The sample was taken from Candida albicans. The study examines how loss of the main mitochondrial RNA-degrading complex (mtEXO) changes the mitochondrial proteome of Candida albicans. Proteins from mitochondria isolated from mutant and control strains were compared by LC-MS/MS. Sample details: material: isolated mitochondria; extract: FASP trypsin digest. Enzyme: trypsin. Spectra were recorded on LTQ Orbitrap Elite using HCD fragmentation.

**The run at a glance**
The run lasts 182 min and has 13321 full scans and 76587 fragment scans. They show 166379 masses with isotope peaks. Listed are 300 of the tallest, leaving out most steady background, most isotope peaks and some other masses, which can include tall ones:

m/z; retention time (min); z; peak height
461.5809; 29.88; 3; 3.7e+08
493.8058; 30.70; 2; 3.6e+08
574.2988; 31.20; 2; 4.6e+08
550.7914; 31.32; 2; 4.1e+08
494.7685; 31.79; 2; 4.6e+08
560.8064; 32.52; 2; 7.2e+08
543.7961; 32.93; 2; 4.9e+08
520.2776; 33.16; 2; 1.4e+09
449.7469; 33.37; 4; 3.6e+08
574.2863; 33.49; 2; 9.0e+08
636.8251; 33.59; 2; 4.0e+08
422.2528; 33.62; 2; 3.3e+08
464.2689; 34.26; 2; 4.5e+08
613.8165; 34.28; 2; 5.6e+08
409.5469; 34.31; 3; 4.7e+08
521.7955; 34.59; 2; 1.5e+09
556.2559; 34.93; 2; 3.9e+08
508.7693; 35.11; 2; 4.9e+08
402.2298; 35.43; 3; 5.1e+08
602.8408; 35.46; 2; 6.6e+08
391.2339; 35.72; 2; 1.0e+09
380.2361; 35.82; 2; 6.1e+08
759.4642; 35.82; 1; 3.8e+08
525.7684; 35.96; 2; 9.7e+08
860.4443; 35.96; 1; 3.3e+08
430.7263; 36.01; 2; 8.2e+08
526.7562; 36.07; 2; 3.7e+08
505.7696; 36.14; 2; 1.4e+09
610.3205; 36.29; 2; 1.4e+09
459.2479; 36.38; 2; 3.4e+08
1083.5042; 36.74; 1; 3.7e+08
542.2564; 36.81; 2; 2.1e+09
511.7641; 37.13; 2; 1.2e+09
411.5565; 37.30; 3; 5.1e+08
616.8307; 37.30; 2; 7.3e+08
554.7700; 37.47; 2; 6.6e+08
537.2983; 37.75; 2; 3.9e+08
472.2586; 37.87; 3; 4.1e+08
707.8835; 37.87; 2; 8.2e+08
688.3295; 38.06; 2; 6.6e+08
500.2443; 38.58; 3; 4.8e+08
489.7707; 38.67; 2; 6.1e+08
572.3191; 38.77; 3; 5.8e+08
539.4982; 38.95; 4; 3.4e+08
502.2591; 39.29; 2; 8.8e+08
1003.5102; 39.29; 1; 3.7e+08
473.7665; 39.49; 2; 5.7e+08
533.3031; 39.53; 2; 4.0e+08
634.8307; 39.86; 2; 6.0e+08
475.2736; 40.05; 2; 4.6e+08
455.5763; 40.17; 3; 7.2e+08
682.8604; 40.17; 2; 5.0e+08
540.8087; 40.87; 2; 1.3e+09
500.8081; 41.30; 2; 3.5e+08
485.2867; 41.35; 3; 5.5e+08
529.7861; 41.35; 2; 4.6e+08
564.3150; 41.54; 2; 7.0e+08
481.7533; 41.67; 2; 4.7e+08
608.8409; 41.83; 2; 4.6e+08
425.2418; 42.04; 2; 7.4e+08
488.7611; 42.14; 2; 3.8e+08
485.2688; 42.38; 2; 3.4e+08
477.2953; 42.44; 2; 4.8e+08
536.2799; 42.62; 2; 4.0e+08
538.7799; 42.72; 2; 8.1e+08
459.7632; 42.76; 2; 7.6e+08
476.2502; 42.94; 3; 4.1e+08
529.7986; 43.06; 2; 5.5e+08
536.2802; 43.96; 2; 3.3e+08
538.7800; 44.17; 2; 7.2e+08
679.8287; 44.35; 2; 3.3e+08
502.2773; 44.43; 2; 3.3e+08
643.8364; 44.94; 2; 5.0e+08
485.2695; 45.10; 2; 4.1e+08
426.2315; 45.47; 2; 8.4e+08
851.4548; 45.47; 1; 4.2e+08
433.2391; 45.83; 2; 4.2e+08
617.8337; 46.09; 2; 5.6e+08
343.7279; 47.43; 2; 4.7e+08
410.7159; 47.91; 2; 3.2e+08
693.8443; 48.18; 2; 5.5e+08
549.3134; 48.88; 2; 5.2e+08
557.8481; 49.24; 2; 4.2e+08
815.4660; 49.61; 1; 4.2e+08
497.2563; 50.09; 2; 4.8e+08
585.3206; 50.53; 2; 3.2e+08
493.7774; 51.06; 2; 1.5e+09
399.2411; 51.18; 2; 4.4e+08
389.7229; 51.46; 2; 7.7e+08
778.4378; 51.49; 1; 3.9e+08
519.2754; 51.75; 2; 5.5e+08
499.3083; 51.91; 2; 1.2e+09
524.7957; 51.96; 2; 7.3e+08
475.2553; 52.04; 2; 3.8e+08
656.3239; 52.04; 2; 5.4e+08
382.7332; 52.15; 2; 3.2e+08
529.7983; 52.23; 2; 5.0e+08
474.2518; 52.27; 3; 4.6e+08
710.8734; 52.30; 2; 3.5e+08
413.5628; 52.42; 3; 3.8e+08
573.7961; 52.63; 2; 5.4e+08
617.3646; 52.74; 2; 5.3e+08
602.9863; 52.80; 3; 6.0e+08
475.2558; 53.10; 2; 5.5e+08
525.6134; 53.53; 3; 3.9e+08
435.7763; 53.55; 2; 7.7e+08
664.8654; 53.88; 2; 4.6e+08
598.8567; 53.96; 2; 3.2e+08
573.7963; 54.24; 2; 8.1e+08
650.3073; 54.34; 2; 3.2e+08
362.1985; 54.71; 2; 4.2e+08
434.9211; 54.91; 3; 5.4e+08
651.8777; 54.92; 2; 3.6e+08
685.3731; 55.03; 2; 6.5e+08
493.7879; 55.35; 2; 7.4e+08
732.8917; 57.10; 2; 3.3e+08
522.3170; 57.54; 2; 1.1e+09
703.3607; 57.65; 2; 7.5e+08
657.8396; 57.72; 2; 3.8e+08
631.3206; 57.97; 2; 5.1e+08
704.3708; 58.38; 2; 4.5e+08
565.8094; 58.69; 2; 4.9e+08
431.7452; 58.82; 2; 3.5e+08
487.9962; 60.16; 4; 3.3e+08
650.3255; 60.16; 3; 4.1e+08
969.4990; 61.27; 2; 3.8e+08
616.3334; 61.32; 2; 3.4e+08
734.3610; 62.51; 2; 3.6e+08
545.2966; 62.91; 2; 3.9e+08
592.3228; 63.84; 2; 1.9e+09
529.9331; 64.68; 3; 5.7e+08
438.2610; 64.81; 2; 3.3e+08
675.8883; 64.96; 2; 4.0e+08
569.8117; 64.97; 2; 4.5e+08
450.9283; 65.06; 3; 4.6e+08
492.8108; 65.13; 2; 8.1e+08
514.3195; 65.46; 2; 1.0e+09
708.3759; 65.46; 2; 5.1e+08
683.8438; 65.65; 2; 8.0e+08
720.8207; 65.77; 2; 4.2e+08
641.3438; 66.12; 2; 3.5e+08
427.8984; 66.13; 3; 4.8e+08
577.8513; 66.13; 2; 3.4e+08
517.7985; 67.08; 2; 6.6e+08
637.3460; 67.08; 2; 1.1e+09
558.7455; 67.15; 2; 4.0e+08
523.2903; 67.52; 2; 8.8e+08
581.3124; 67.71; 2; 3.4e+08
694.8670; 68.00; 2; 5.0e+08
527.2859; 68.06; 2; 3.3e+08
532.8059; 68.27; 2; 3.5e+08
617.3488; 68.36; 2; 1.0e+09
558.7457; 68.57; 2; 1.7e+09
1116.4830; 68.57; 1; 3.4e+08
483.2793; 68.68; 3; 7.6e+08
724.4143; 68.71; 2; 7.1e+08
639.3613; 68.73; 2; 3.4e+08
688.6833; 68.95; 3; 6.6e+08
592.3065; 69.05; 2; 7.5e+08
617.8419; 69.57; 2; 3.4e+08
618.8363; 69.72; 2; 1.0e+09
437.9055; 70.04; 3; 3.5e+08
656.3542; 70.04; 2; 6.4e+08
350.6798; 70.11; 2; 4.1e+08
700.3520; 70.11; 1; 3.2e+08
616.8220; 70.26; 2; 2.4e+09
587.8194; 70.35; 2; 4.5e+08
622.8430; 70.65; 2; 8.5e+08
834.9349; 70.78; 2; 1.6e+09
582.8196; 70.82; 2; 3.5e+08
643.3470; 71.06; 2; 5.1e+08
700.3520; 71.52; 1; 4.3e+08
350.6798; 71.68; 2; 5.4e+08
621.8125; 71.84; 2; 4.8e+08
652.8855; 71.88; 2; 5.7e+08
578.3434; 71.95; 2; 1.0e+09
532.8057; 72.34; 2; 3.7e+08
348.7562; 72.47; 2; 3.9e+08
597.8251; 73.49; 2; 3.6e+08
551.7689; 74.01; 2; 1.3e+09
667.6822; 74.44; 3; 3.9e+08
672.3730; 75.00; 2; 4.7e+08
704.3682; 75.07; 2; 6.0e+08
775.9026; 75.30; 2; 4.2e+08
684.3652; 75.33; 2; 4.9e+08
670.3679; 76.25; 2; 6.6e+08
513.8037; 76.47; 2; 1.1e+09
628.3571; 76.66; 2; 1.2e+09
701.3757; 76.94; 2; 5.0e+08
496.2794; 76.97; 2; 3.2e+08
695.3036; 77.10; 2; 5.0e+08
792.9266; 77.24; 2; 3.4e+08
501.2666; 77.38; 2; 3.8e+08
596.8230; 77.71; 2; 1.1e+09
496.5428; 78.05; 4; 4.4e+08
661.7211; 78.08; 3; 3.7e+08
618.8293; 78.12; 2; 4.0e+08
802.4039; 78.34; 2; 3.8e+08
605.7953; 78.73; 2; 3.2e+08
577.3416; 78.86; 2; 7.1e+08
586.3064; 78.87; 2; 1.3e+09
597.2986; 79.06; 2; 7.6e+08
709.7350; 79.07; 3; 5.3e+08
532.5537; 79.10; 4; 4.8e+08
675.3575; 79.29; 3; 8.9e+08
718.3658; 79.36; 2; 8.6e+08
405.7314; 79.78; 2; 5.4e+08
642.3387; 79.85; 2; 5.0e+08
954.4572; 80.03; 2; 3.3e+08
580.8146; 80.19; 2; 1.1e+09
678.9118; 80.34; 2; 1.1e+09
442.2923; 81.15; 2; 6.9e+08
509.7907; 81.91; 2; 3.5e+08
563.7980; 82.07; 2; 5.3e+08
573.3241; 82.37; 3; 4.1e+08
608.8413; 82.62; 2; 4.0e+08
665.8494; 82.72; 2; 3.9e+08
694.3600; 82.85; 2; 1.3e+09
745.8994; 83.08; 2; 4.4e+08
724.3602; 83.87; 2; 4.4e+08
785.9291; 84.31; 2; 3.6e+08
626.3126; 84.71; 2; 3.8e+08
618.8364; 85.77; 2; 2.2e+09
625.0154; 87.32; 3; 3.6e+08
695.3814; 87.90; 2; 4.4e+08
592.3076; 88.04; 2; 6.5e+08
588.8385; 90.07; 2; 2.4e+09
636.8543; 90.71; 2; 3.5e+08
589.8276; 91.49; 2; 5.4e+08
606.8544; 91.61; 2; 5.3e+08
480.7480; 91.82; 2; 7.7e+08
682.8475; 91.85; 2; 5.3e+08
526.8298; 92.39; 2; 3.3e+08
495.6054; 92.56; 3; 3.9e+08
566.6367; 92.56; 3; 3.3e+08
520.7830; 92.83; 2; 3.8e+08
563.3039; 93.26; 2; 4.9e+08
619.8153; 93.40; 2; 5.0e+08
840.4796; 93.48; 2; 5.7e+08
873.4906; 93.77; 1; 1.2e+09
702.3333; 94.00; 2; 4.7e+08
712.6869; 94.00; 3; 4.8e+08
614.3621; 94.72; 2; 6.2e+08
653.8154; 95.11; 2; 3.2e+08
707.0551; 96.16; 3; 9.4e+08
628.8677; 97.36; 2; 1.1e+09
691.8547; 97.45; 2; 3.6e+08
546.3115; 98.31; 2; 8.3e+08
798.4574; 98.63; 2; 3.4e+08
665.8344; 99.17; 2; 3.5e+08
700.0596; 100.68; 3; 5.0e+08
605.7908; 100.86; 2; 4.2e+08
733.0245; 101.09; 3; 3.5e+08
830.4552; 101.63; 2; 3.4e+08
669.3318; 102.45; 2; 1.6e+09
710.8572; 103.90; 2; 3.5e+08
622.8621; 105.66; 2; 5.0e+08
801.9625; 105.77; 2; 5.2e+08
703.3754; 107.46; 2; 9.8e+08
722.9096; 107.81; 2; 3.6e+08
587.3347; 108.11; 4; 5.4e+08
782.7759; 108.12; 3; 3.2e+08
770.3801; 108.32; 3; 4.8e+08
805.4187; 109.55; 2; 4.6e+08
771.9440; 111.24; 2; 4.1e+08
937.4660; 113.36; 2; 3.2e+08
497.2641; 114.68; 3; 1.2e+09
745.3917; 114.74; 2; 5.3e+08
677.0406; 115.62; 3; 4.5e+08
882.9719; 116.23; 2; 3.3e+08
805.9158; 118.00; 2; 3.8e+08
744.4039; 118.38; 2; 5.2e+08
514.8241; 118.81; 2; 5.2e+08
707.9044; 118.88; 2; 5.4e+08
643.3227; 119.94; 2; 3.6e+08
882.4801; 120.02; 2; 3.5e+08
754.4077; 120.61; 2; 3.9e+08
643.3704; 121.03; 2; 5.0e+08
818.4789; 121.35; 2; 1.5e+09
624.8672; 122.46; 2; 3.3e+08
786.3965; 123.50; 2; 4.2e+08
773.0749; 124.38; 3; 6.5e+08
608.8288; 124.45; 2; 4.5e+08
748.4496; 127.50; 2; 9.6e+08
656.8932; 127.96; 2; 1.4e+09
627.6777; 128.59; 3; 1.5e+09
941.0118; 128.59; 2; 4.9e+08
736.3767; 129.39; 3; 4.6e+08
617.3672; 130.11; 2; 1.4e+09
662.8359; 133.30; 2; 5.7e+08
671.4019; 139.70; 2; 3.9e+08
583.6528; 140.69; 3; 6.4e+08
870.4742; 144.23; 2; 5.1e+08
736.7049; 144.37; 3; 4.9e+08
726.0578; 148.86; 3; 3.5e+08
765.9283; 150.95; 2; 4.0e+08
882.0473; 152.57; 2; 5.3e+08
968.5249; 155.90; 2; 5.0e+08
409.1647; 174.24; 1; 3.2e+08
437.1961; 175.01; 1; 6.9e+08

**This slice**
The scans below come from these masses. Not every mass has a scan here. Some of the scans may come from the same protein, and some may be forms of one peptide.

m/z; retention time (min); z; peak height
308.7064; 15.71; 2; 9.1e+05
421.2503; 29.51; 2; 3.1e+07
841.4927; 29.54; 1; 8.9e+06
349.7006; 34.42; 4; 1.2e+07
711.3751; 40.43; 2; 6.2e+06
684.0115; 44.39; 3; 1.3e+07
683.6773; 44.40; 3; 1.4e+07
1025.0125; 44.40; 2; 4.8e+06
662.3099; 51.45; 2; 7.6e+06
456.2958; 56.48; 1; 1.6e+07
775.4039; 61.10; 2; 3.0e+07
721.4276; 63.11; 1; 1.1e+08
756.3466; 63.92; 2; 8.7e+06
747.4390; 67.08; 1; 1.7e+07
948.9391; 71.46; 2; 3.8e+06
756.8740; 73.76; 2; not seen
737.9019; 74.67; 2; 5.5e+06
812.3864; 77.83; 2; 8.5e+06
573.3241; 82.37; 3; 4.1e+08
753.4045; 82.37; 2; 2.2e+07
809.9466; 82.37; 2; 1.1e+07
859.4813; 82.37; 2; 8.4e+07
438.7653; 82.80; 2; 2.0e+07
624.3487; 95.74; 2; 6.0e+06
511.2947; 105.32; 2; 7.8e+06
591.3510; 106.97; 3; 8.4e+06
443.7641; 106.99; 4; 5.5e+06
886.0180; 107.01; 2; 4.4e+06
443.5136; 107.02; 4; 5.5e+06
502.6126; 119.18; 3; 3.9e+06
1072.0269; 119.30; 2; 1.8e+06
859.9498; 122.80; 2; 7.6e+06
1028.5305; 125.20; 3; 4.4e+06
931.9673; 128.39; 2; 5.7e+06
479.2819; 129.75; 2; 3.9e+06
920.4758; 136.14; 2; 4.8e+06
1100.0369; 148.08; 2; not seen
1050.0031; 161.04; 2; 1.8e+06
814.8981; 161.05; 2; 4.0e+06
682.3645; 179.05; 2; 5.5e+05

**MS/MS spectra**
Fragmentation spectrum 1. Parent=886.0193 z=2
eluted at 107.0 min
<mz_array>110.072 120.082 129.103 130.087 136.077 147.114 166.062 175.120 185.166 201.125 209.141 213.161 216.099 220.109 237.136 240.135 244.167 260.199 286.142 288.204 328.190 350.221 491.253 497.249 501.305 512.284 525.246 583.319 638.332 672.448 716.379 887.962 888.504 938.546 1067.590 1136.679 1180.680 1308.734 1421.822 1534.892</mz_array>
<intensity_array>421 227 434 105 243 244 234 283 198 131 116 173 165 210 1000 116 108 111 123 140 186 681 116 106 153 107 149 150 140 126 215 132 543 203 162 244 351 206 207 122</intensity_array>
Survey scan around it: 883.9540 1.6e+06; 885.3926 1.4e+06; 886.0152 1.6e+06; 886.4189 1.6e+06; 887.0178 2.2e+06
Assignment: VHILGAGAIGSLVAHDLK, 90%
Peak labels: {"237.14": "b2", "350.22": "b3", "129.10": "y1-H2O", "110.07": "Imm-H", "1180.68": "y12", "147.11": "y1", "1421.82": "y15", "1308.73": "y14", "185.17": "internal LV-CO", "213.16": "internal LV", "583.32": "y5", "201.13": "internal SL", "1534.89": "y16", "209.14": "a2", "260.20": "y2", "512.28": "y4", "130.09": "y1-NH3"}

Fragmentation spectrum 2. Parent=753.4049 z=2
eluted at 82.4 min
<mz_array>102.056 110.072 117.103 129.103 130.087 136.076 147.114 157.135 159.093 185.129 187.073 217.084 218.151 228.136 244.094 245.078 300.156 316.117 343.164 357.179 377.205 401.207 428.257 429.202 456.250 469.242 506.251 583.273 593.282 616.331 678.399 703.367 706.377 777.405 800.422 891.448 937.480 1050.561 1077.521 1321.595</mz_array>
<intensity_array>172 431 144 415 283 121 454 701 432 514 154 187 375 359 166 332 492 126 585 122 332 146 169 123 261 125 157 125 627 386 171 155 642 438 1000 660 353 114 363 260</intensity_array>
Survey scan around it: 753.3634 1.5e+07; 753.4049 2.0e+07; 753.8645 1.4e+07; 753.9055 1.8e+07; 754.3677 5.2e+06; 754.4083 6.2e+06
Assignment: VQDLLHPSPATEAK, 99%
Peak labels: {"800.42": "y8", "343.16": "b3", "147.11": "y1", "110.07": "Imm-H", "129.10": "y1-H2O", "616.33": "y6", "218.15": "y2", "228.14": "b2", "937.48": "y9", "130.09": "y1-NH3", "456.25": "b4", "102.06": "Imm-E", "244.09": "internal QD", "703.37": "y7", "583.27": "internal PSPATE", "469.24": "y9(2+)", "357.18": "internal QDL", "1050.56": "y10"}

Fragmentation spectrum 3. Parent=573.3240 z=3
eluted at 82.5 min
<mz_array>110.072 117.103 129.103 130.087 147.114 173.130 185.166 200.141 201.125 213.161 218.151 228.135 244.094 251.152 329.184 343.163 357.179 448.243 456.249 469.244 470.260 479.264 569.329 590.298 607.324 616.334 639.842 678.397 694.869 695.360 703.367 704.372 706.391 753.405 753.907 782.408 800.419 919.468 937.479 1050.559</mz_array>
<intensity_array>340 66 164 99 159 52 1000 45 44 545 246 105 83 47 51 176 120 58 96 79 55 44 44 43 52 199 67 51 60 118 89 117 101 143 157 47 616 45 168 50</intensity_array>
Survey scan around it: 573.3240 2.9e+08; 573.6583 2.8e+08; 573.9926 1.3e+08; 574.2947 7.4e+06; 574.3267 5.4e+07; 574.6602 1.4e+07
Relative to scan 2, the neutral mass is about 212.15 Da heavier. The two peak together, so the shorter may have broken off the longer in the ion source. Shared peaks include scan 2's y1, y2, y6, y7, y8, y9, y9(2+) and y10.
Assignment: VLVQDLLHPSPATEAK, 99%
Peak labels: {"185.17": "a2", "800.42": "y8", "213.16": "b2", "110.07": "Imm-H", "218.15": "y2", "616.33": "y6", "343.16": "internal VQD", "937.48": "y9", "129.10": "y1-H2O", "147.11": "y1", "753.91": "y14(2+) 13C", "753.41": "y14(2+)", "357.18": "internal QDL", "695.36": "y13-NH3(2+)", "228.14": "internal VQ", "130.09": "y1-NH3", "456.25": "internal LVQD", "703.37": "y7", "244.09": "internal QD", "469.24": "y9(2+)", "639.84": "y12(2+)", "694.87": "y13-H2O(2+)", "448.24": "y4", "329.18": "y3-H2O", "1050.56": "y10", "251.15": "internal LH", "782.41": "y8-H2O", "919.47": "y9-H2O", "200.14": "y2-H2O", "201.13": "y2-NH3", "479.26": "internal DLLH"}

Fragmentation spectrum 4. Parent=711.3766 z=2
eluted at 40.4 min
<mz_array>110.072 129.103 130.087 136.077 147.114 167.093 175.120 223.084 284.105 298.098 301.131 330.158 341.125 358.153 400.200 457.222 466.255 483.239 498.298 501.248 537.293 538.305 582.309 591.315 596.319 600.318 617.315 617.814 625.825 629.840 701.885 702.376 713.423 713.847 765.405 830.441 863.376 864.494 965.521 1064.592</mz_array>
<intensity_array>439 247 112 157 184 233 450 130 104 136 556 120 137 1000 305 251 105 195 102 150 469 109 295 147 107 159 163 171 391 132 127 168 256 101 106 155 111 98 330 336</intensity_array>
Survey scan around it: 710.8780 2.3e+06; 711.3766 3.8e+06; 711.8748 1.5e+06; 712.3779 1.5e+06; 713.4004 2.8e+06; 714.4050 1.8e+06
Assignment: QQTWILDFKDK, 90%
Peak labels: {"537.29": "y4", "1064.59": "y8", "129.10": "y1-H2O", "147.11": "y1", "702.38": "parent-H2O(2+)", "130.09": "y1-NH3", "765.41": "y6"}

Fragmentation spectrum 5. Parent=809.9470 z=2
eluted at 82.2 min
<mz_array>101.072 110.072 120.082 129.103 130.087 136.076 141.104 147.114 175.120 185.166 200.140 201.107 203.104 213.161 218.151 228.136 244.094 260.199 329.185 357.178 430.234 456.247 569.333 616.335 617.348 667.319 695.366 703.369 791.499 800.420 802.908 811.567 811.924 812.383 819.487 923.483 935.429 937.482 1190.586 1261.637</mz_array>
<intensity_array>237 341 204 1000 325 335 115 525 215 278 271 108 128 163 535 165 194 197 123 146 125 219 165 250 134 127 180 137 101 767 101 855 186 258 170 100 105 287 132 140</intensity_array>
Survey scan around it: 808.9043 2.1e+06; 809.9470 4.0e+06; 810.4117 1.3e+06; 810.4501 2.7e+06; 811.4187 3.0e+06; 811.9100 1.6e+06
Compared with scan 3, this peptide measures about 99.07 Da lighter. The two peak together, so the shorter may have broken off the longer in the ion source. The peaks in common include that scan's y1, y2, y6, y7, y8 and y9.
Assignment: LVQDLLHPSPATEAK, 99%
Peak labels: {"129.10": "y1-H2O", "800.42": "y8", "218.15": "y2", "147.11": "y1", "110.07": "Imm-H", "130.09": "y1-NH3", "937.48": "y9", "185.17": "a2", "200.14": "y2-H2O", "616.34": "y6", "101.07": "Imm-Q", "456.25": "b4", "244.09": "internal QD", "569.33": "b5", "228.14": "internal VQ", "213.16": "b2", "357.18": "internal QDL", "703.37": "y7", "430.23": "y4-H2O", "329.19": "y3-H2O"}

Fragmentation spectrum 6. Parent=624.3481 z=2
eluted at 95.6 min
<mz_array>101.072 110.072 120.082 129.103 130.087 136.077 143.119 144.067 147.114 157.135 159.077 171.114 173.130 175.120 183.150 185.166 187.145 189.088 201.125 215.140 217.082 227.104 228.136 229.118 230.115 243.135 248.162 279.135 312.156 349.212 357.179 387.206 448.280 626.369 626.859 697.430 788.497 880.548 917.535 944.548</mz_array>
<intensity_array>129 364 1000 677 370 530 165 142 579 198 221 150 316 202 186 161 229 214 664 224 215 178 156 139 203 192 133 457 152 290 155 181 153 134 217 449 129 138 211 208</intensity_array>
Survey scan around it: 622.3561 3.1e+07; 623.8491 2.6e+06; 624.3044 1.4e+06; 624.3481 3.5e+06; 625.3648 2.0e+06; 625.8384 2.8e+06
Assignment: DTIENLIVTTK picked at isotope +1, 90%
Peak labels: {"129.10": "y1-H2O", "147.11": "y1", "130.09": "y1-NH3", "349.21": "y3", "217.08": "b2", "189.09": "a2", "917.54": "y8", "357.18": "internal IEN", "448.28": "y4", "312.16": "b3-H2O", "248.16": "y2", "788.50": "y7"}

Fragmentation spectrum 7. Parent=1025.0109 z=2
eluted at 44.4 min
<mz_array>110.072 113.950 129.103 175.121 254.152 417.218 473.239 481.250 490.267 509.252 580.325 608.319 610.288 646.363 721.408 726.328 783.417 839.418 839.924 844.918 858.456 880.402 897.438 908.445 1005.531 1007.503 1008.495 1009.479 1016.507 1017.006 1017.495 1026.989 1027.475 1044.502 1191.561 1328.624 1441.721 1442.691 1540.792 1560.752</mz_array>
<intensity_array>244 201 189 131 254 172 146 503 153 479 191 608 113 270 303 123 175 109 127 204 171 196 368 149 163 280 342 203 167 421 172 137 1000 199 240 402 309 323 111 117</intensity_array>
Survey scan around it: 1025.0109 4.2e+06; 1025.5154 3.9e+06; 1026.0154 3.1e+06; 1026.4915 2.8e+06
Assignment: GSINHVIHFC[Carbamidomethyl]THGVQQSK, 99%
Peak labels: {"1027.48": "y9-NH3", "608.32": "b6", "509.25": "b5", "1328.62": "y11", "1442.69": "b13-H2O", "1441.72": "y12", "721.41": "b7", "646.36": "y6", "110.07": "Imm-H", "1191.56": "y10", "1044.50": "y9", "580.33": "a6", "129.10": "y1-H2O", "783.42": "y7", "858.46": "b8", "1016.51": "parent-NH3(2+)", "1005.53": "b9", "490.27": "y4", "908.45": "b16(2+)", "473.24": "y4-NH3", "839.92": "y14(2+) 13C", "1540.79": "y13", "839.42": "y14(2+)"}

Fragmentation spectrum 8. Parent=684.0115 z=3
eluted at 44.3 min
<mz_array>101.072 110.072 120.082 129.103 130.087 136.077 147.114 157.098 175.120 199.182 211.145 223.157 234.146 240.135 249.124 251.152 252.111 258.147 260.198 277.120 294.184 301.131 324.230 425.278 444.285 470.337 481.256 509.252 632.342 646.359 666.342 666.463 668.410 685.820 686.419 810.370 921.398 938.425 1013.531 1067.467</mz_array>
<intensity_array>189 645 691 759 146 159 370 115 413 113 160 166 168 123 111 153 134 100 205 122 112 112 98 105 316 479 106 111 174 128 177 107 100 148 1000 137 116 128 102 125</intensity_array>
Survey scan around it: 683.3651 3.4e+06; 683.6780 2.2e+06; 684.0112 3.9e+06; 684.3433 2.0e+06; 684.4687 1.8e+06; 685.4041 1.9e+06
Assignment: GSINHVIHFC[Carbamidomethyl]THGVQQSK picked at isotope +1, 90%
Peak labels: {"129.10": "y1-H2O", "120.08": "Imm-F", "110.07": "Imm-H", "147.11": "y1", "101.07": "Imm-Q", "234.15": "y2", "130.09": "y1-NH3", "646.36": "y6", "240.14": "b3-H2O", "509.25": "b5", "481.26": "a5", "258.15": "b3"}

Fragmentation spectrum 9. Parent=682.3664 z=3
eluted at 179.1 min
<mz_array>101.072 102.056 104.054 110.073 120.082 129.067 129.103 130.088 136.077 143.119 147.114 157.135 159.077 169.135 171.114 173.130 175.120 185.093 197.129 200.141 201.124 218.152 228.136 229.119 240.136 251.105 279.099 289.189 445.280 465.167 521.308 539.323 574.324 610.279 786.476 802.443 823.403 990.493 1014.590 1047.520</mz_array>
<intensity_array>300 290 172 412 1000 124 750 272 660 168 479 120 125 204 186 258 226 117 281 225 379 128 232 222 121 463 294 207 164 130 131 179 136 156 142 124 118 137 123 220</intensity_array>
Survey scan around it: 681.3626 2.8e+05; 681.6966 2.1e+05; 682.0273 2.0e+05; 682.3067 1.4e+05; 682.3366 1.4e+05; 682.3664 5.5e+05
Assignment: no peptide assigned

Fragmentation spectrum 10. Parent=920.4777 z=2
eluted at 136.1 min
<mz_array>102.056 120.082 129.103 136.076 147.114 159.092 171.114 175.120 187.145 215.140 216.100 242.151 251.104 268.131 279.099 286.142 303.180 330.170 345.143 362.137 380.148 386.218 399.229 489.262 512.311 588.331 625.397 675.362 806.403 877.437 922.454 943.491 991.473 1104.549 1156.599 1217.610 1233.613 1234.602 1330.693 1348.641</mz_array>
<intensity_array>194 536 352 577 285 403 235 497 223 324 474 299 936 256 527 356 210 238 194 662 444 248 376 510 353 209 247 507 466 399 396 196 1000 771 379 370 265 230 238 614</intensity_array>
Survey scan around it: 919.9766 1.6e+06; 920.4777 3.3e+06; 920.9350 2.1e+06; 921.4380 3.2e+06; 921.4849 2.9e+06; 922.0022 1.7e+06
Assignment: none found

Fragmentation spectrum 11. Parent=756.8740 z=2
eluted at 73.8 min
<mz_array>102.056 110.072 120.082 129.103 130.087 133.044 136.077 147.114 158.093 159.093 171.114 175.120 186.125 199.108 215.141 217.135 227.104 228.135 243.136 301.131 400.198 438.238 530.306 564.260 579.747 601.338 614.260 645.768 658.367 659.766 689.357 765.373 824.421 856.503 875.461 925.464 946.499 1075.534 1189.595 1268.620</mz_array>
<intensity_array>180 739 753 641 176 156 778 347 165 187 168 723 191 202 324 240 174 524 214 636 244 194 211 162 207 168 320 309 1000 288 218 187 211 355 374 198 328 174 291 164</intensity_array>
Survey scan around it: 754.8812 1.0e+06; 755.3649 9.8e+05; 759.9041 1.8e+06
Assignment: FPTNQTFLQDSSK, 90%
Peak labels: {"120.08": "Imm-F", "129.10": "y1-H2O", "147.11": "y1", "217.14": "a2", "824.42": "y7", "925.46": "y8", "130.09": "y1-NH3", "1268.62": "y11", "564.26": "y5"}

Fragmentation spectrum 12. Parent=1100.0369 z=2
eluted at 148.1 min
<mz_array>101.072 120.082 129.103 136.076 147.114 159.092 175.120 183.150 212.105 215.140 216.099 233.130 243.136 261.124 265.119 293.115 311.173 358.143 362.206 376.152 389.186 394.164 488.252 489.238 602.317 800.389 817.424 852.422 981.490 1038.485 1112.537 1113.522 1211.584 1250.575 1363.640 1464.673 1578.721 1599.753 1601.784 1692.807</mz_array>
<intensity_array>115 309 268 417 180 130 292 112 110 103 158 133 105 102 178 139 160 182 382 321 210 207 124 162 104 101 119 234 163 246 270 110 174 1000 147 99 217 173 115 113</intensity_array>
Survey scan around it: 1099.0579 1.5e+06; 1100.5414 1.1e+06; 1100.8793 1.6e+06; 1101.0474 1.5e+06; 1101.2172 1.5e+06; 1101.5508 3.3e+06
Assignment: EYTILNTIPDADSFLNTDR picked at isotope +1, 90%; or EYTILN[Deamidated]TIPDADSFLNTDR, 5%
Peak labels for the leading candidate: {"1250.58": "y11", "136.08": "Imm-Y", "376.15": "b3-H2O", "120.08": "Imm-F", "175.12": "y1", "1038.49": "y9", "852.42": "y7", "1578.72": "y14", "394.16": "b3", "265.12": "a2", "489.24": "b4-H2O", "216.10": "internal NT", "1363.64": "y12", "293.12": "b2", "817.42": "b7-H2O", "602.32": "b5-H2O", "215.14": "internal TI", "1464.67": "y13"}

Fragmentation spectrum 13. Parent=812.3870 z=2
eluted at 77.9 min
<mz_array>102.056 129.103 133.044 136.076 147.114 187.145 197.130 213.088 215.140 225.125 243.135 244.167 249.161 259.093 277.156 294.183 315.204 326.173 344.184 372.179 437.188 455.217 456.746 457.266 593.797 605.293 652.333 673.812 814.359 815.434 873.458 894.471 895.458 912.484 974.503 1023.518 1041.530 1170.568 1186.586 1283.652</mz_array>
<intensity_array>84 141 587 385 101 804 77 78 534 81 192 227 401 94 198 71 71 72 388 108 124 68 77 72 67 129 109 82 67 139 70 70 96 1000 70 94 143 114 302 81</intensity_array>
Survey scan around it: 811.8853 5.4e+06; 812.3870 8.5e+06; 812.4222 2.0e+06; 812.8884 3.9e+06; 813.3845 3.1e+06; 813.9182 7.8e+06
Assignment: YLC[Carbamidomethyl]PDTGLC[Carbamidomethyl]VEAPK picked at isotope +1, 99%
Peak labels: {"133.04": "Imm-C(cam)", "249.16": "a2", "136.08": "Imm-Y", "1186.59": "y11", "244.17": "y2", "277.16": "b2", "129.10": "y1-H2O", "437.19": "b3", "147.11": "y1", "102.06": "Imm-E", "673.81": "y12(2+)", "315.20": "y3", "873.46": "y8", "974.50": "y9", "593.80": "y11(2+)"}

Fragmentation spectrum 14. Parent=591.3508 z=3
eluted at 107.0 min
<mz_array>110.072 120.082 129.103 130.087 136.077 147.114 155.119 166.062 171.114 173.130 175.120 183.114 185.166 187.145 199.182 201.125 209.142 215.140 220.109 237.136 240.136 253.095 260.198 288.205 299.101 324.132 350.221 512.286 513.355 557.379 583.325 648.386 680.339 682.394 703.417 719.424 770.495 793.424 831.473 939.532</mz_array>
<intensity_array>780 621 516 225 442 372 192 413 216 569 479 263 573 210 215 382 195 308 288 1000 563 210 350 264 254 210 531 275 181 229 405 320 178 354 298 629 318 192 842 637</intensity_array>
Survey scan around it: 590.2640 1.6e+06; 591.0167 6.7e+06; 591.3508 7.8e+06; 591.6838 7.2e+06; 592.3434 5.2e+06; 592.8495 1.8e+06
Assignment: VHILGAGAIGSLVAHDLK picked at isotope +1, 99%
Peak labels: {"237.14": "b2", "110.07": "Imm-H", "939.53": "y9", "719.42": "b8", "350.22": "b3", "129.10": "y1-H2O", "583.33": "y5", "147.11": "y1", "682.39": "y6", "260.20": "y2", "648.39": "b7", "512.29": "y4", "130.09": "y1-NH3", "324.13": "internal AHD", "209.14": "a2"}

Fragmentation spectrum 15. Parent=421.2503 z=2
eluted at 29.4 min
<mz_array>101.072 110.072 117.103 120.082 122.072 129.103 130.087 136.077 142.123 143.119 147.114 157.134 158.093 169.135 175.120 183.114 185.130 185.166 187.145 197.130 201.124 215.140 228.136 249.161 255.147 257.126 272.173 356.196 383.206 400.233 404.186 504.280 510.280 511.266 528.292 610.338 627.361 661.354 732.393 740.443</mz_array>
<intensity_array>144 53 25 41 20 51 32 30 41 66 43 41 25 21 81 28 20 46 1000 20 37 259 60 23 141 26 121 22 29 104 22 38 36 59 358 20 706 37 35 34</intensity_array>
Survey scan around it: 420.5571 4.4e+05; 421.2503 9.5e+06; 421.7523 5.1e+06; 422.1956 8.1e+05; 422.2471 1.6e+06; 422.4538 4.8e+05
Assignment: TLVQQPR, 99%
Peak labels: {"187.15": "a2", "627.36": "y5", "528.29": "y4", "215.14": "b2", "101.07": "Imm-Q", "255.15": "y2-NH3", "272.17": "y2", "400.23": "y3", "175.12": "y1", "228.14": "internal VQ", "511.27": "y4-NH3", "510.28": "y4-H2O", "740.44": "y6", "383.21": "y3-NH3", "257.13": "internal QQ", "158.09": "y1-NH3", "356.20": "internal VQQ", "610.34": "y5-NH3", "197.13": "b2-H2O"}

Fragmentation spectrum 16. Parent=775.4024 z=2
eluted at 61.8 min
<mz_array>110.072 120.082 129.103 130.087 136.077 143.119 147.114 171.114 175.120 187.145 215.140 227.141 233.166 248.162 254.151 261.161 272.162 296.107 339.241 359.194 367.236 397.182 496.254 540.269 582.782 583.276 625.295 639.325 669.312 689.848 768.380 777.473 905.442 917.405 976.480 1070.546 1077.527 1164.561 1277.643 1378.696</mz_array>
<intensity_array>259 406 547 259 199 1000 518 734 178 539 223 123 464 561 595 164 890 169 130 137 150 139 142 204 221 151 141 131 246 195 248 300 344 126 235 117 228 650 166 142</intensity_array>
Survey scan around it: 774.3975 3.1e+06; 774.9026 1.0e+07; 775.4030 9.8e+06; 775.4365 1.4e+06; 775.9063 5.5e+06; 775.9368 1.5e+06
Assignment: not identified
Part of the spectrum fits: GITISTAHVEYETK, 2+, precursor 774.90. Ions: y1 147.11, b2 171.11, y2 248.16, b3 272.16, y4 540.27, y5 669.31, y6 768.38, y7 905.44, y9 1077.53, y10 1164.56, y11 1277.64

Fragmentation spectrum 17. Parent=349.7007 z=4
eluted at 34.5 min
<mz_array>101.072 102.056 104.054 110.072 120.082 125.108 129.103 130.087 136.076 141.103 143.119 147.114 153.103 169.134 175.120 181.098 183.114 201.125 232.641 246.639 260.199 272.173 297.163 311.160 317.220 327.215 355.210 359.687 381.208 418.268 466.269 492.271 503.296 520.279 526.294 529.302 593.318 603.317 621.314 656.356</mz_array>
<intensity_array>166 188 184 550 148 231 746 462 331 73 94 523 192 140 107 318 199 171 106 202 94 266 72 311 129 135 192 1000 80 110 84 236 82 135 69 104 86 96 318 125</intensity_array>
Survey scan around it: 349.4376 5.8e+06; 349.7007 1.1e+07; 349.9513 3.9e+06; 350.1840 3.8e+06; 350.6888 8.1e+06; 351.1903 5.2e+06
Assignment: VEVQGVKPQHFK, 60%
Peak labels: {"129.10": "y1-H2O", "110.07": "Imm-H", "147.11": "y1", "130.09": "y1-NH3", "102.06": "Imm-E", "201.13": "a2", "101.07": "Imm-Q", "120.08": "Imm-F", "656.36": "y5", "526.29": "y9-NH3(2+)"}

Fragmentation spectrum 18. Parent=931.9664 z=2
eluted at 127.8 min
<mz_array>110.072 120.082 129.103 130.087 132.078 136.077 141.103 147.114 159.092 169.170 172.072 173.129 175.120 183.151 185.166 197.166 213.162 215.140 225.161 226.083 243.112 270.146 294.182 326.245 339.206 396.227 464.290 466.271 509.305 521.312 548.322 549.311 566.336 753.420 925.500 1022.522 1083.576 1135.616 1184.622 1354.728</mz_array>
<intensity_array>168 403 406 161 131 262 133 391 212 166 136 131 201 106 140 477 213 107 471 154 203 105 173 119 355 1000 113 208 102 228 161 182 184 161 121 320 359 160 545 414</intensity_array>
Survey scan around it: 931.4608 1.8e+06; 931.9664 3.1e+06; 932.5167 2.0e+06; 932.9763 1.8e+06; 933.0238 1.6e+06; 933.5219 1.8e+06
Assignment: NQNEELIGEEFVNSLK, 60%
Peak labels: {"129.10": "y1-H2O", "120.08": "Imm-F", "147.11": "y1", "1022.52": "y9", "243.11": "b2", "130.09": "y1-NH3", "1135.62": "y10", "226.08": "b2-NH3"}

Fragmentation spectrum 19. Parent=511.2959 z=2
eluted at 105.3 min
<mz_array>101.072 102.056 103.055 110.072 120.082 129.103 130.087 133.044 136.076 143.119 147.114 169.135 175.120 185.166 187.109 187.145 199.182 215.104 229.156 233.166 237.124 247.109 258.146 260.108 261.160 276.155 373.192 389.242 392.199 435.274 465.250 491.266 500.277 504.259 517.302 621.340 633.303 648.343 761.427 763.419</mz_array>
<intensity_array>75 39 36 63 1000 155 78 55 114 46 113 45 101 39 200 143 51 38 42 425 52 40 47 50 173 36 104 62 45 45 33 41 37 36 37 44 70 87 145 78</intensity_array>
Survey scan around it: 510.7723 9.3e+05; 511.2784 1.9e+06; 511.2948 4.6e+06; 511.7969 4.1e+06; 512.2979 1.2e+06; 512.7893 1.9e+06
Assignment: FLLMQLEK, 99%
Peak labels: {"120.08": "Imm-F", "233.17": "a2", "261.16": "b2", "129.10": "y1-H2O", "761.43": "y6", "147.11": "y1", "373.19": "internal LMQ", "648.34": "y5", "130.09": "y1-NH3", "101.07": "Imm-Q", "389.24": "y3", "260.11": "internal MQ", "258.15": "y2-H2O", "102.06": "Imm-E", "517.30": "y4", "500.28": "y4-NH3", "276.16": "y2"}

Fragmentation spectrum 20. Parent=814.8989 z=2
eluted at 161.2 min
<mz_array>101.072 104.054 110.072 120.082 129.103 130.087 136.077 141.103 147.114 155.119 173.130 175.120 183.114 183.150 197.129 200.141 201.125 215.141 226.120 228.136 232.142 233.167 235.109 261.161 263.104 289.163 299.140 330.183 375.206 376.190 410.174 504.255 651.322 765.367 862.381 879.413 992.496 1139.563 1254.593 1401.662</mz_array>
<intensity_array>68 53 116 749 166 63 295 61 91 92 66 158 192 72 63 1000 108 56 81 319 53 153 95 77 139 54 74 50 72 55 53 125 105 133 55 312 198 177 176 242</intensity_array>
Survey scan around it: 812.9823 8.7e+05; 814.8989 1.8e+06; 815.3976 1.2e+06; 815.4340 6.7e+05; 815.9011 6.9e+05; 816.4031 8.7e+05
Assignment: NIFDFLNNFNTGGR, 99%
Peak labels: {"200.14": "a2", "120.08": "Imm-F", "228.14": "b2", "879.41": "y8", "1401.66": "y12", "992.50": "y9", "1139.56": "y10", "1254.59": "y11", "175.12": "y1", "233.17": "internal IF-CO", "263.10": "internal FD", "765.37": "y7", "504.26": "y5", "651.32": "y6", "235.11": "internal FD-CO", "261.16": "internal IF", "375.21": "b3", "862.38": "y8-NH3", "376.19": "internal IFD", "289.16": "y3", "232.14": "y2", "410.17": "internal FDF"}

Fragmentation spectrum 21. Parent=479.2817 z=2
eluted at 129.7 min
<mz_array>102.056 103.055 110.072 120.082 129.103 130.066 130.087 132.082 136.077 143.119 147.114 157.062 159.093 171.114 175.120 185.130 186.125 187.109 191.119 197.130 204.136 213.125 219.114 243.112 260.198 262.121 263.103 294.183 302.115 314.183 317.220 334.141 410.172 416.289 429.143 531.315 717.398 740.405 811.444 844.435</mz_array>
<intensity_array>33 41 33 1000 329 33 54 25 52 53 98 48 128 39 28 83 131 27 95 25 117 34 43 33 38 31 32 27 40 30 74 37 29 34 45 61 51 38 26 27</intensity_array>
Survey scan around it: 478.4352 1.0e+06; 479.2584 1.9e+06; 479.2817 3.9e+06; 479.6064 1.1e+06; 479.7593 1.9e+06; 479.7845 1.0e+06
Assignment: LGGGGGNGKIK, 75%; or PVMVDRIK, 10%
Peak labels for the leading candidate: {"129.10": "y1-H2O", "147.11": "y1", "130.09": "y1-NH3", "143.12": "a2", "171.11": "b2", "260.20": "y2", "811.44": "b10"}

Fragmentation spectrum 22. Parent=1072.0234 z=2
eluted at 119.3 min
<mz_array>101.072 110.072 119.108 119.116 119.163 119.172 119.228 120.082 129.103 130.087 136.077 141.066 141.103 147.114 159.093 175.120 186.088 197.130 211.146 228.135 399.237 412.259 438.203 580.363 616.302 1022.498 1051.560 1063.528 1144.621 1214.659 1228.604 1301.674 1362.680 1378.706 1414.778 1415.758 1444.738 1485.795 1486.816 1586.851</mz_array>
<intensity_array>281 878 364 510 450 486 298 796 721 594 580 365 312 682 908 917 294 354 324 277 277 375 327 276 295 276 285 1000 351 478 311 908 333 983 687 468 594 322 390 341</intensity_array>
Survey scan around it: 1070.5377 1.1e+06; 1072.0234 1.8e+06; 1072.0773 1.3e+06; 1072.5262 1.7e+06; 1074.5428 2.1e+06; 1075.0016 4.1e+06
Assignment: unidentified

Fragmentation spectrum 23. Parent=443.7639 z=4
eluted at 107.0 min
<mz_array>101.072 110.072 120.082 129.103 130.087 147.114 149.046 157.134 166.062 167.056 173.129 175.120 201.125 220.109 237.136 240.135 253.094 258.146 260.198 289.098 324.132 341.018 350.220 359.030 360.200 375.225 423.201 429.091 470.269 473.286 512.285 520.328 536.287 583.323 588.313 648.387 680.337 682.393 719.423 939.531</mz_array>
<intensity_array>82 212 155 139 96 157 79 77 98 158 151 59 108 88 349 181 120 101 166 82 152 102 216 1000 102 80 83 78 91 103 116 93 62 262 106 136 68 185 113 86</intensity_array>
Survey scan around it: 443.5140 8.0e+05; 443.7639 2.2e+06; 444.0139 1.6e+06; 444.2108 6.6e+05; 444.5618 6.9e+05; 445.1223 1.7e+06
Assignment: VHILGAGAIGSLVAHDLK picked at isotope +1, 99%
Peak labels: {"237.14": "b2", "583.32": "y5", "350.22": "b3", "110.07": "Imm-H", "682.39": "y6", "240.14": "internal IGS-H2O", "260.20": "y2", "147.11": "y1", "324.13": "internal AHD", "173.13": "internal SL-CO", "129.10": "y1-H2O", "648.39": "b7", "253.09": "internal HD", "512.29": "y4", "719.42": "b8", "201.13": "internal SL", "258.15": "internal IGS", "130.09": "y1-NH3", "520.33": "b5", "470.27": "y9(2+)", "939.53": "y9", "423.20": "internal VAHD", "375.23": "y3"}

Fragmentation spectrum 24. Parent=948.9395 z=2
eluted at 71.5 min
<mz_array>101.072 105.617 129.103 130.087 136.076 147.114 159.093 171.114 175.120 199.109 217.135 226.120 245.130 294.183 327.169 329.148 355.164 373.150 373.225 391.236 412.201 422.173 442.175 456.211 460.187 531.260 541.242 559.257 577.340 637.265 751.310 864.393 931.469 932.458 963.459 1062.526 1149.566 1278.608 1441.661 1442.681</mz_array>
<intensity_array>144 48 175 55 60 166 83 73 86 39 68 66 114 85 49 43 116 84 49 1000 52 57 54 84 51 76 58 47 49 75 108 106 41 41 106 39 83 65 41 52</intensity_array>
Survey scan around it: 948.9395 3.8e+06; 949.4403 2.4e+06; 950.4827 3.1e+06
Assignment: TPQEYESVVLNSQC[Carbamidomethyl]DK, 99%
Peak labels: {"129.10": "y1-H2O", "147.11": "y1", "101.07": "Imm-Q", "355.16": "internal PQE", "751.31": "y6", "963.46": "y8", "864.39": "y7", "456.21": "b4", "1149.57": "y10", "637.27": "y5", "171.11": "a2", "1278.61": "y11", "136.08": "Imm-Y", "422.17": "y3", "130.09": "y1-NH3", "327.17": "b3", "1441.66": "y12", "1062.53": "y9", "199.11": "b2"}

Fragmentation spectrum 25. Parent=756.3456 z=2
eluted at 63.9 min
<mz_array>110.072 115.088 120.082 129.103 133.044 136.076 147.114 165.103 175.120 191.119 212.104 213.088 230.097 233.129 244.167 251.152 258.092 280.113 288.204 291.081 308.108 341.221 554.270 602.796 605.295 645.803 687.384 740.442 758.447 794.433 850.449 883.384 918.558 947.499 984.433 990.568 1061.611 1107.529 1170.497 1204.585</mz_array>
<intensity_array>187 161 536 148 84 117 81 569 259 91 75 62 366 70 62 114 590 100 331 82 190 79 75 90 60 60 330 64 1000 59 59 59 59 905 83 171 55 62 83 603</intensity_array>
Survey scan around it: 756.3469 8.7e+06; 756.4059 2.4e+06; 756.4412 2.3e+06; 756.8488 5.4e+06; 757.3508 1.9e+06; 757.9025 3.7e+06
Assignment: FC[Carbamidomethyl]PC[Carbamidomethyl]PYPSSQIR, 99%
Peak labels: {"947.50": "y8", "1204.59": "y10", "258.09": "internal C[Carbamidomethyl]P", "120.08": "Imm-F", "230.10": "internal C[Carbamidomethyl]P-CO", "288.20": "y2", "687.38": "y6", "175.12": "y1", "308.11": "b2", "136.08": "Imm-Y", "280.11": "a2", "602.80": "y10(2+)", "133.04": "Imm-C(cam)", "554.27": "y9(2+)", "1107.53": "y9", "850.45": "y7"}

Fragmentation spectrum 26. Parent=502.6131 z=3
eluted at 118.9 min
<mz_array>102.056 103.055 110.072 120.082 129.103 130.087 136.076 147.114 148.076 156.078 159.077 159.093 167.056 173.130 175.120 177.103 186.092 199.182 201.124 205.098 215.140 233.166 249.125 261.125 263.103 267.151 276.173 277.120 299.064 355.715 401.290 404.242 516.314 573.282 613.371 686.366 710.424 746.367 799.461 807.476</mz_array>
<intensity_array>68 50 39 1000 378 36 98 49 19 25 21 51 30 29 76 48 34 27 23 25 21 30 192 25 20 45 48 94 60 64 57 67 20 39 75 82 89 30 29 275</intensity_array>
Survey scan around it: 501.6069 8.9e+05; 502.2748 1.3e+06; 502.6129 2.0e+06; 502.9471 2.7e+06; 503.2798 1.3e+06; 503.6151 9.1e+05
Assignment: FEFFKPPPDILR, 99%
Peak labels: {"120.08": "Imm-F", "807.48": "y7", "249.13": "a2", "277.12": "b2", "710.42": "y6", "175.12": "y1", "613.37": "y5", "102.06": "Imm-E", "404.24": "y7(2+)", "355.72": "y6(2+)", "401.29": "y3", "276.17": "internal FK", "516.31": "y4"}

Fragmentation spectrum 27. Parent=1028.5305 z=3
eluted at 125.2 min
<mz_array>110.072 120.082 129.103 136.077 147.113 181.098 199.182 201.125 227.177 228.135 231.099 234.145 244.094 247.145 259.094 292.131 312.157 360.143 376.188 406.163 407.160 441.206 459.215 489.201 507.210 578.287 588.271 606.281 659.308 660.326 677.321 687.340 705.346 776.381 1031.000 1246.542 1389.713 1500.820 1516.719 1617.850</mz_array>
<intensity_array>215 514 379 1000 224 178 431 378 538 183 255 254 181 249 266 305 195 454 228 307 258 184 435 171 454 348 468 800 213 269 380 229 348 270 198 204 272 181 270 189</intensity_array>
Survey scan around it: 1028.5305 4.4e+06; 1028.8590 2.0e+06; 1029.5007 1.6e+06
Assignment: ILYQDSSSTGTTDNVLDLTSSHSLLSISK picked at isotope +1, 55%
Peak labels: {"136.08": "Imm-Y", "227.18": "b2", "199.18": "a2", "129.10": "y1-H2O", "234.15": "y2", "147.11": "y1", "110.07": "Imm-H", "1500.82": "y14"}

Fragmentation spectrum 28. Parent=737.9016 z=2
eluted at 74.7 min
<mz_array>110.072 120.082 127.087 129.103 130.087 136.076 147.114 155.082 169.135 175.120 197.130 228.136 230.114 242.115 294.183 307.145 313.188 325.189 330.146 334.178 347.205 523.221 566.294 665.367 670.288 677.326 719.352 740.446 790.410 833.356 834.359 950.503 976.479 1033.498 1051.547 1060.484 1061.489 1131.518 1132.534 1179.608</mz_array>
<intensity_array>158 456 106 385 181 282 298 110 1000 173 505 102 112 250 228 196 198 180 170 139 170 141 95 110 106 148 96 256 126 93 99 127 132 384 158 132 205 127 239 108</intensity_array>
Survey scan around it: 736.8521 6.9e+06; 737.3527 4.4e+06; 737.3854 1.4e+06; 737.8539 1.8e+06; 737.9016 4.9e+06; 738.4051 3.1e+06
Assignment: VPVQTGEVVSNAFK, 99%
Peak labels: {"169.14": "a2", "197.13": "b2", "120.08": "Imm-F", "129.10": "y1-H2O", "147.11": "y1", "294.18": "y2", "130.09": "y1-NH3", "325.19": "internal PVQ", "1051.55": "y10", "950.50": "y9", "665.37": "y6", "1179.61": "y11", "566.29": "y5"}
Probable co-eluting peptide: SGPVAGGIYFSEC[Carbamidomethyl]K, 2+, precursor 736.35. Ions: b3 242.12, y2 307.15, y4 523.22, y5 670.29, y6 833.36, y9 1060.48, y10 1131.52

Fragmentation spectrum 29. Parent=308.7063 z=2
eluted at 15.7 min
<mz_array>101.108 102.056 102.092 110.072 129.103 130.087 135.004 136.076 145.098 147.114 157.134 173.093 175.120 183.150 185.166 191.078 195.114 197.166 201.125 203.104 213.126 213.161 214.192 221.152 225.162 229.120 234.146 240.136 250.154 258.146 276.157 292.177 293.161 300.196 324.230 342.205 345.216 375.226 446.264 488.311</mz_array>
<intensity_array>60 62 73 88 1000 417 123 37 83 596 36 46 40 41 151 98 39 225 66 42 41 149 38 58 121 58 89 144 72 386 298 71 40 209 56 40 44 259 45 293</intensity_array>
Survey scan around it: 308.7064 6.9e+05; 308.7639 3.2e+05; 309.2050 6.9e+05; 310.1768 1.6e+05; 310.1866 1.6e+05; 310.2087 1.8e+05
Assignment: no peptide assigned

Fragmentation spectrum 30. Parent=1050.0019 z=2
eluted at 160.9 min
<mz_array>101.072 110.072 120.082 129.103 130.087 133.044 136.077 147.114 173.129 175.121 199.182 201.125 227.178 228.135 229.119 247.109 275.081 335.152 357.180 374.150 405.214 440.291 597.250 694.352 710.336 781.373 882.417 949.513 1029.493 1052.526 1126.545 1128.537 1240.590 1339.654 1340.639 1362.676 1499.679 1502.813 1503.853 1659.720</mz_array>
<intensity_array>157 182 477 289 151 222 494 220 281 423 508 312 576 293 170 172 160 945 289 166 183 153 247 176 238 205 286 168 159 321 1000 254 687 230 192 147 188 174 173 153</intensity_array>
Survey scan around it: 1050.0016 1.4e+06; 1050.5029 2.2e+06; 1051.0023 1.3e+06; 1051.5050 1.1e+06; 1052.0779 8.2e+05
Assignment: LIVNC[Carbamidomethyl]C[Carbamidomethyl]VNPFTALFDC[Carbamidomethyl]R, 99%
Peak labels: {"1126.55": "y9", "335.15": "y2", "1240.59": "y10", "227.18": "b2", "199.18": "a2", "120.08": "Imm-F", "175.12": "y1", "882.42": "y7", "597.25": "y4", "710.34": "y5", "1339.65": "y11", "133.04": "Imm-C(cam)", "781.37": "y6", "1499.68": "y12", "374.15": "internal VNC[Carbamidomethyl]", "275.08": "internal NC[Carbamidomethyl]", "1029.49": "y8", "1659.72": "y13", "440.29": "b4"}

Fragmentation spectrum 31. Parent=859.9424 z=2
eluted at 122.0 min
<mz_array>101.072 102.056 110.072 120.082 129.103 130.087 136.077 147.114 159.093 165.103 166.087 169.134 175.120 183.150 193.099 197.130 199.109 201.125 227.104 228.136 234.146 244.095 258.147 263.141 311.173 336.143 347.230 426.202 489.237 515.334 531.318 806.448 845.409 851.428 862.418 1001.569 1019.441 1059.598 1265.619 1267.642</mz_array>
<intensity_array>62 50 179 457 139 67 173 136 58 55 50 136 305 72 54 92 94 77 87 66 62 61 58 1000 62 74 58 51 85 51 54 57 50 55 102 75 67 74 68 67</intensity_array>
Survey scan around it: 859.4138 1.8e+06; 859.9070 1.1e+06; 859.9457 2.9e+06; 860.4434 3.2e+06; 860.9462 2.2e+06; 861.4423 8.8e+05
Assignment: VGTPVNDMVTNMILSK, 90%
Peak labels: {"129.10": "a2", "147.11": "y1", "1265.62": "y11", "130.09": "y1-NH3", "234.15": "y2", "347.23": "y3", "258.15": "b3", "806.45": "y7", "851.43": "parent-NH3(2+)"}

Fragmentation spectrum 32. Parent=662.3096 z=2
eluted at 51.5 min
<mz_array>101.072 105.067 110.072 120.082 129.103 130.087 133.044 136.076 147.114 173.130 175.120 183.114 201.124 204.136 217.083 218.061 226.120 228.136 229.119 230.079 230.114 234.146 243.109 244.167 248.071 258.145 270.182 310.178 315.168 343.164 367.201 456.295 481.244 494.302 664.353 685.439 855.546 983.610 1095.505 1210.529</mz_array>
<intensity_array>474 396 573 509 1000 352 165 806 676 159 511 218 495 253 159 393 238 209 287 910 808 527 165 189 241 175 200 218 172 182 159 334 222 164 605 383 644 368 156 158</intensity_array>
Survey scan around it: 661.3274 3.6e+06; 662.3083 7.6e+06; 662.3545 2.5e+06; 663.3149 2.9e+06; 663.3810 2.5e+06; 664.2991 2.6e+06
Assignment: LDDDNQEFISK, 99%
Peak labels: {"129.10": "y1-H2O", "147.11": "y1", "234.15": "y2", "120.08": "Imm-F", "201.12": "a2", "101.07": "Imm-Q", "130.09": "y1-NH3", "229.12": "b2", "494.30": "y4", "367.20": "y6-H2O(2+)", "1210.53": "y10", "1095.51": "y9"}

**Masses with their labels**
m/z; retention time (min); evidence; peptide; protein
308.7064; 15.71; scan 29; unknown; -
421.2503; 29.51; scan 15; TLVQQPR; RPS27
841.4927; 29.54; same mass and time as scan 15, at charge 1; TLVQQPR; RPS27
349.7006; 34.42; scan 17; VEVQGVKPQHFK (uncertain); 2-dehydropantoate 2-reductase (A0A1D8PP61), if the peptide is right
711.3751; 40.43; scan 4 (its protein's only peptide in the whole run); QQTWILDFKDK; POX18 (rests on one peptide)
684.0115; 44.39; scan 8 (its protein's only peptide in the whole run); GSINHVIHFC[Carbamidomethyl]THGVQQSK picked at isotope +1; Aspartate/glutamate transporter (A0A1D8PQC0) (rests on one peptide)
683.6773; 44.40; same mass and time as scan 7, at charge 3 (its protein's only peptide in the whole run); GSINHVIHFC[Carbamidomethyl]THGVQQSK; Aspartate/glutamate transporter (A0A1D8PQC0) (rests on one peptide)
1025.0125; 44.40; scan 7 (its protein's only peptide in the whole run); GSINHVIHFC[Carbamidomethyl]THGVQQSK; Aspartate/glutamate transporter (A0A1D8PQC0) (rests on one peptide)
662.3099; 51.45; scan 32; LDDDNQEFISK; 2-dehydropantoate 2-reductase (A0A1D8PP61)
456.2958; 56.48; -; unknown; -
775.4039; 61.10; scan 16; unknown; -
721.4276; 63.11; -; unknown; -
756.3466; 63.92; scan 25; FC[Carbamidomethyl]PC[Carbamidomethyl]PYPSSQIR; LCL2
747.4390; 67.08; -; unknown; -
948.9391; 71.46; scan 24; TPQEYESVVLNSQC[Carbamidomethyl]DK; LCL2
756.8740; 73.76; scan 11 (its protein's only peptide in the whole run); FPTNQTFLQDSSK; Uncharacterized protein (A0A1D8PMB4) (rests on one peptide)
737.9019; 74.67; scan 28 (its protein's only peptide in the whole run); VPVQTGEVVSNAFK; UBR1 (rests on one peptide)
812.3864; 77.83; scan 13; YLC[Carbamidomethyl]PDTGLC[Carbamidomethyl]VEAPK picked at isotope +1; LCL2
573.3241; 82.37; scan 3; VLVQDLLHPSPATEAK; RPS27
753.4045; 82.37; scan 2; VQDLLHPSPATEAK; RPS27
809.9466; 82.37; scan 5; LVQDLLHPSPATEAK; RPS27
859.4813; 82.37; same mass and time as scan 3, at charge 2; VLVQDLLHPSPATEAK; RPS27
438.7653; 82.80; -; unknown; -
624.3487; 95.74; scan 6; DTIENLIVTTK picked at isotope +1; 2-dehydropantoate 2-reductase (A0A1D8PP61)
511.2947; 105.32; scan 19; FLLMQLEK; 2-dehydropantoate 2-reductase (A0A1D8PP61)
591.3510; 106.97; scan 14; VHILGAGAIGSLVAHDLK picked at isotope +1; 2-dehydropantoate 2-reductase (A0A1D8PP61)
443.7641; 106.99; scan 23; VHILGAGAIGSLVAHDLK picked at isotope +1; 2-dehydropantoate 2-reductase (A0A1D8PP61)
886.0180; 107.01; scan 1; VHILGAGAIGSLVAHDLK; 2-dehydropantoate 2-reductase (A0A1D8PP61)
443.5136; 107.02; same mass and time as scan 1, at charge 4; VHILGAGAIGSLVAHDLK; 2-dehydropantoate 2-reductase (A0A1D8PP61)
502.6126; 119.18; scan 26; FEFFKPPPDILR; RRP8
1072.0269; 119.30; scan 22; unknown; -
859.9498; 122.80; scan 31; VGTPVNDMVTNMILSK; 2-dehydropantoate 2-reductase (A0A1D8PP61)
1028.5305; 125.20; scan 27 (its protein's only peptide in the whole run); ILYQDSSSTGTTDNVLDLTSSHSLLSISK picked at isotope +1 (uncertain); Uncharacterized protein (A0A1D8PMB4), if the peptide is right (rests on one peptide)
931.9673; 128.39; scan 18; NQNEELIGEEFVNSLK (uncertain); RRP8, if the peptide is right
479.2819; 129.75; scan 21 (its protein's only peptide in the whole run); LGGGGGNGKIK (uncertain); NOP8, if the peptide is right (rests on one peptide)
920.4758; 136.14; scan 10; unknown; -
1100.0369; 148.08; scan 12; EYTILNTIPDADSFLNTDR picked at isotope +1; 2-dehydropantoate 2-reductase (A0A1D8PP61)
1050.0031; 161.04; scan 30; LIVNC[Carbamidomethyl]C[Carbamidomethyl]VNPFTALFDC[Carbamidomethyl]R; 2-dehydropantoate 2-reductase (A0A1D8PP61)
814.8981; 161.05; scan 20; NIFDFLNNFNTGGR; LCL2
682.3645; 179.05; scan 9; unknown; -

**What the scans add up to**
- Scans 1, 6, 12, 14, 19, 23, 30, 31 and 32: 7 peptides of 2-dehydropantoate 2-reductase (CAALFM_C505140WA, A0A1D8PP61). These scans cover residues 12-29, 61-71, 84-94, 202-226, 254-272 and 319-334 of its 352 residues. Scan 17 may belong here too.
- Scans 2, 3, 5 and 15: 4 peptides of Small ribosomal subunit protein eS27 (RPS27, A0A1D8PTI7). These scans cover residues 2-17 and 23-29 of its 82 residues.
- Scans 13, 20, 24 and 25: 4 peptides of Long chronological lifespan protein 2 (LCL2, Q59PT4). These scans cover residues 18-31 and 40-81 of its 134 residues.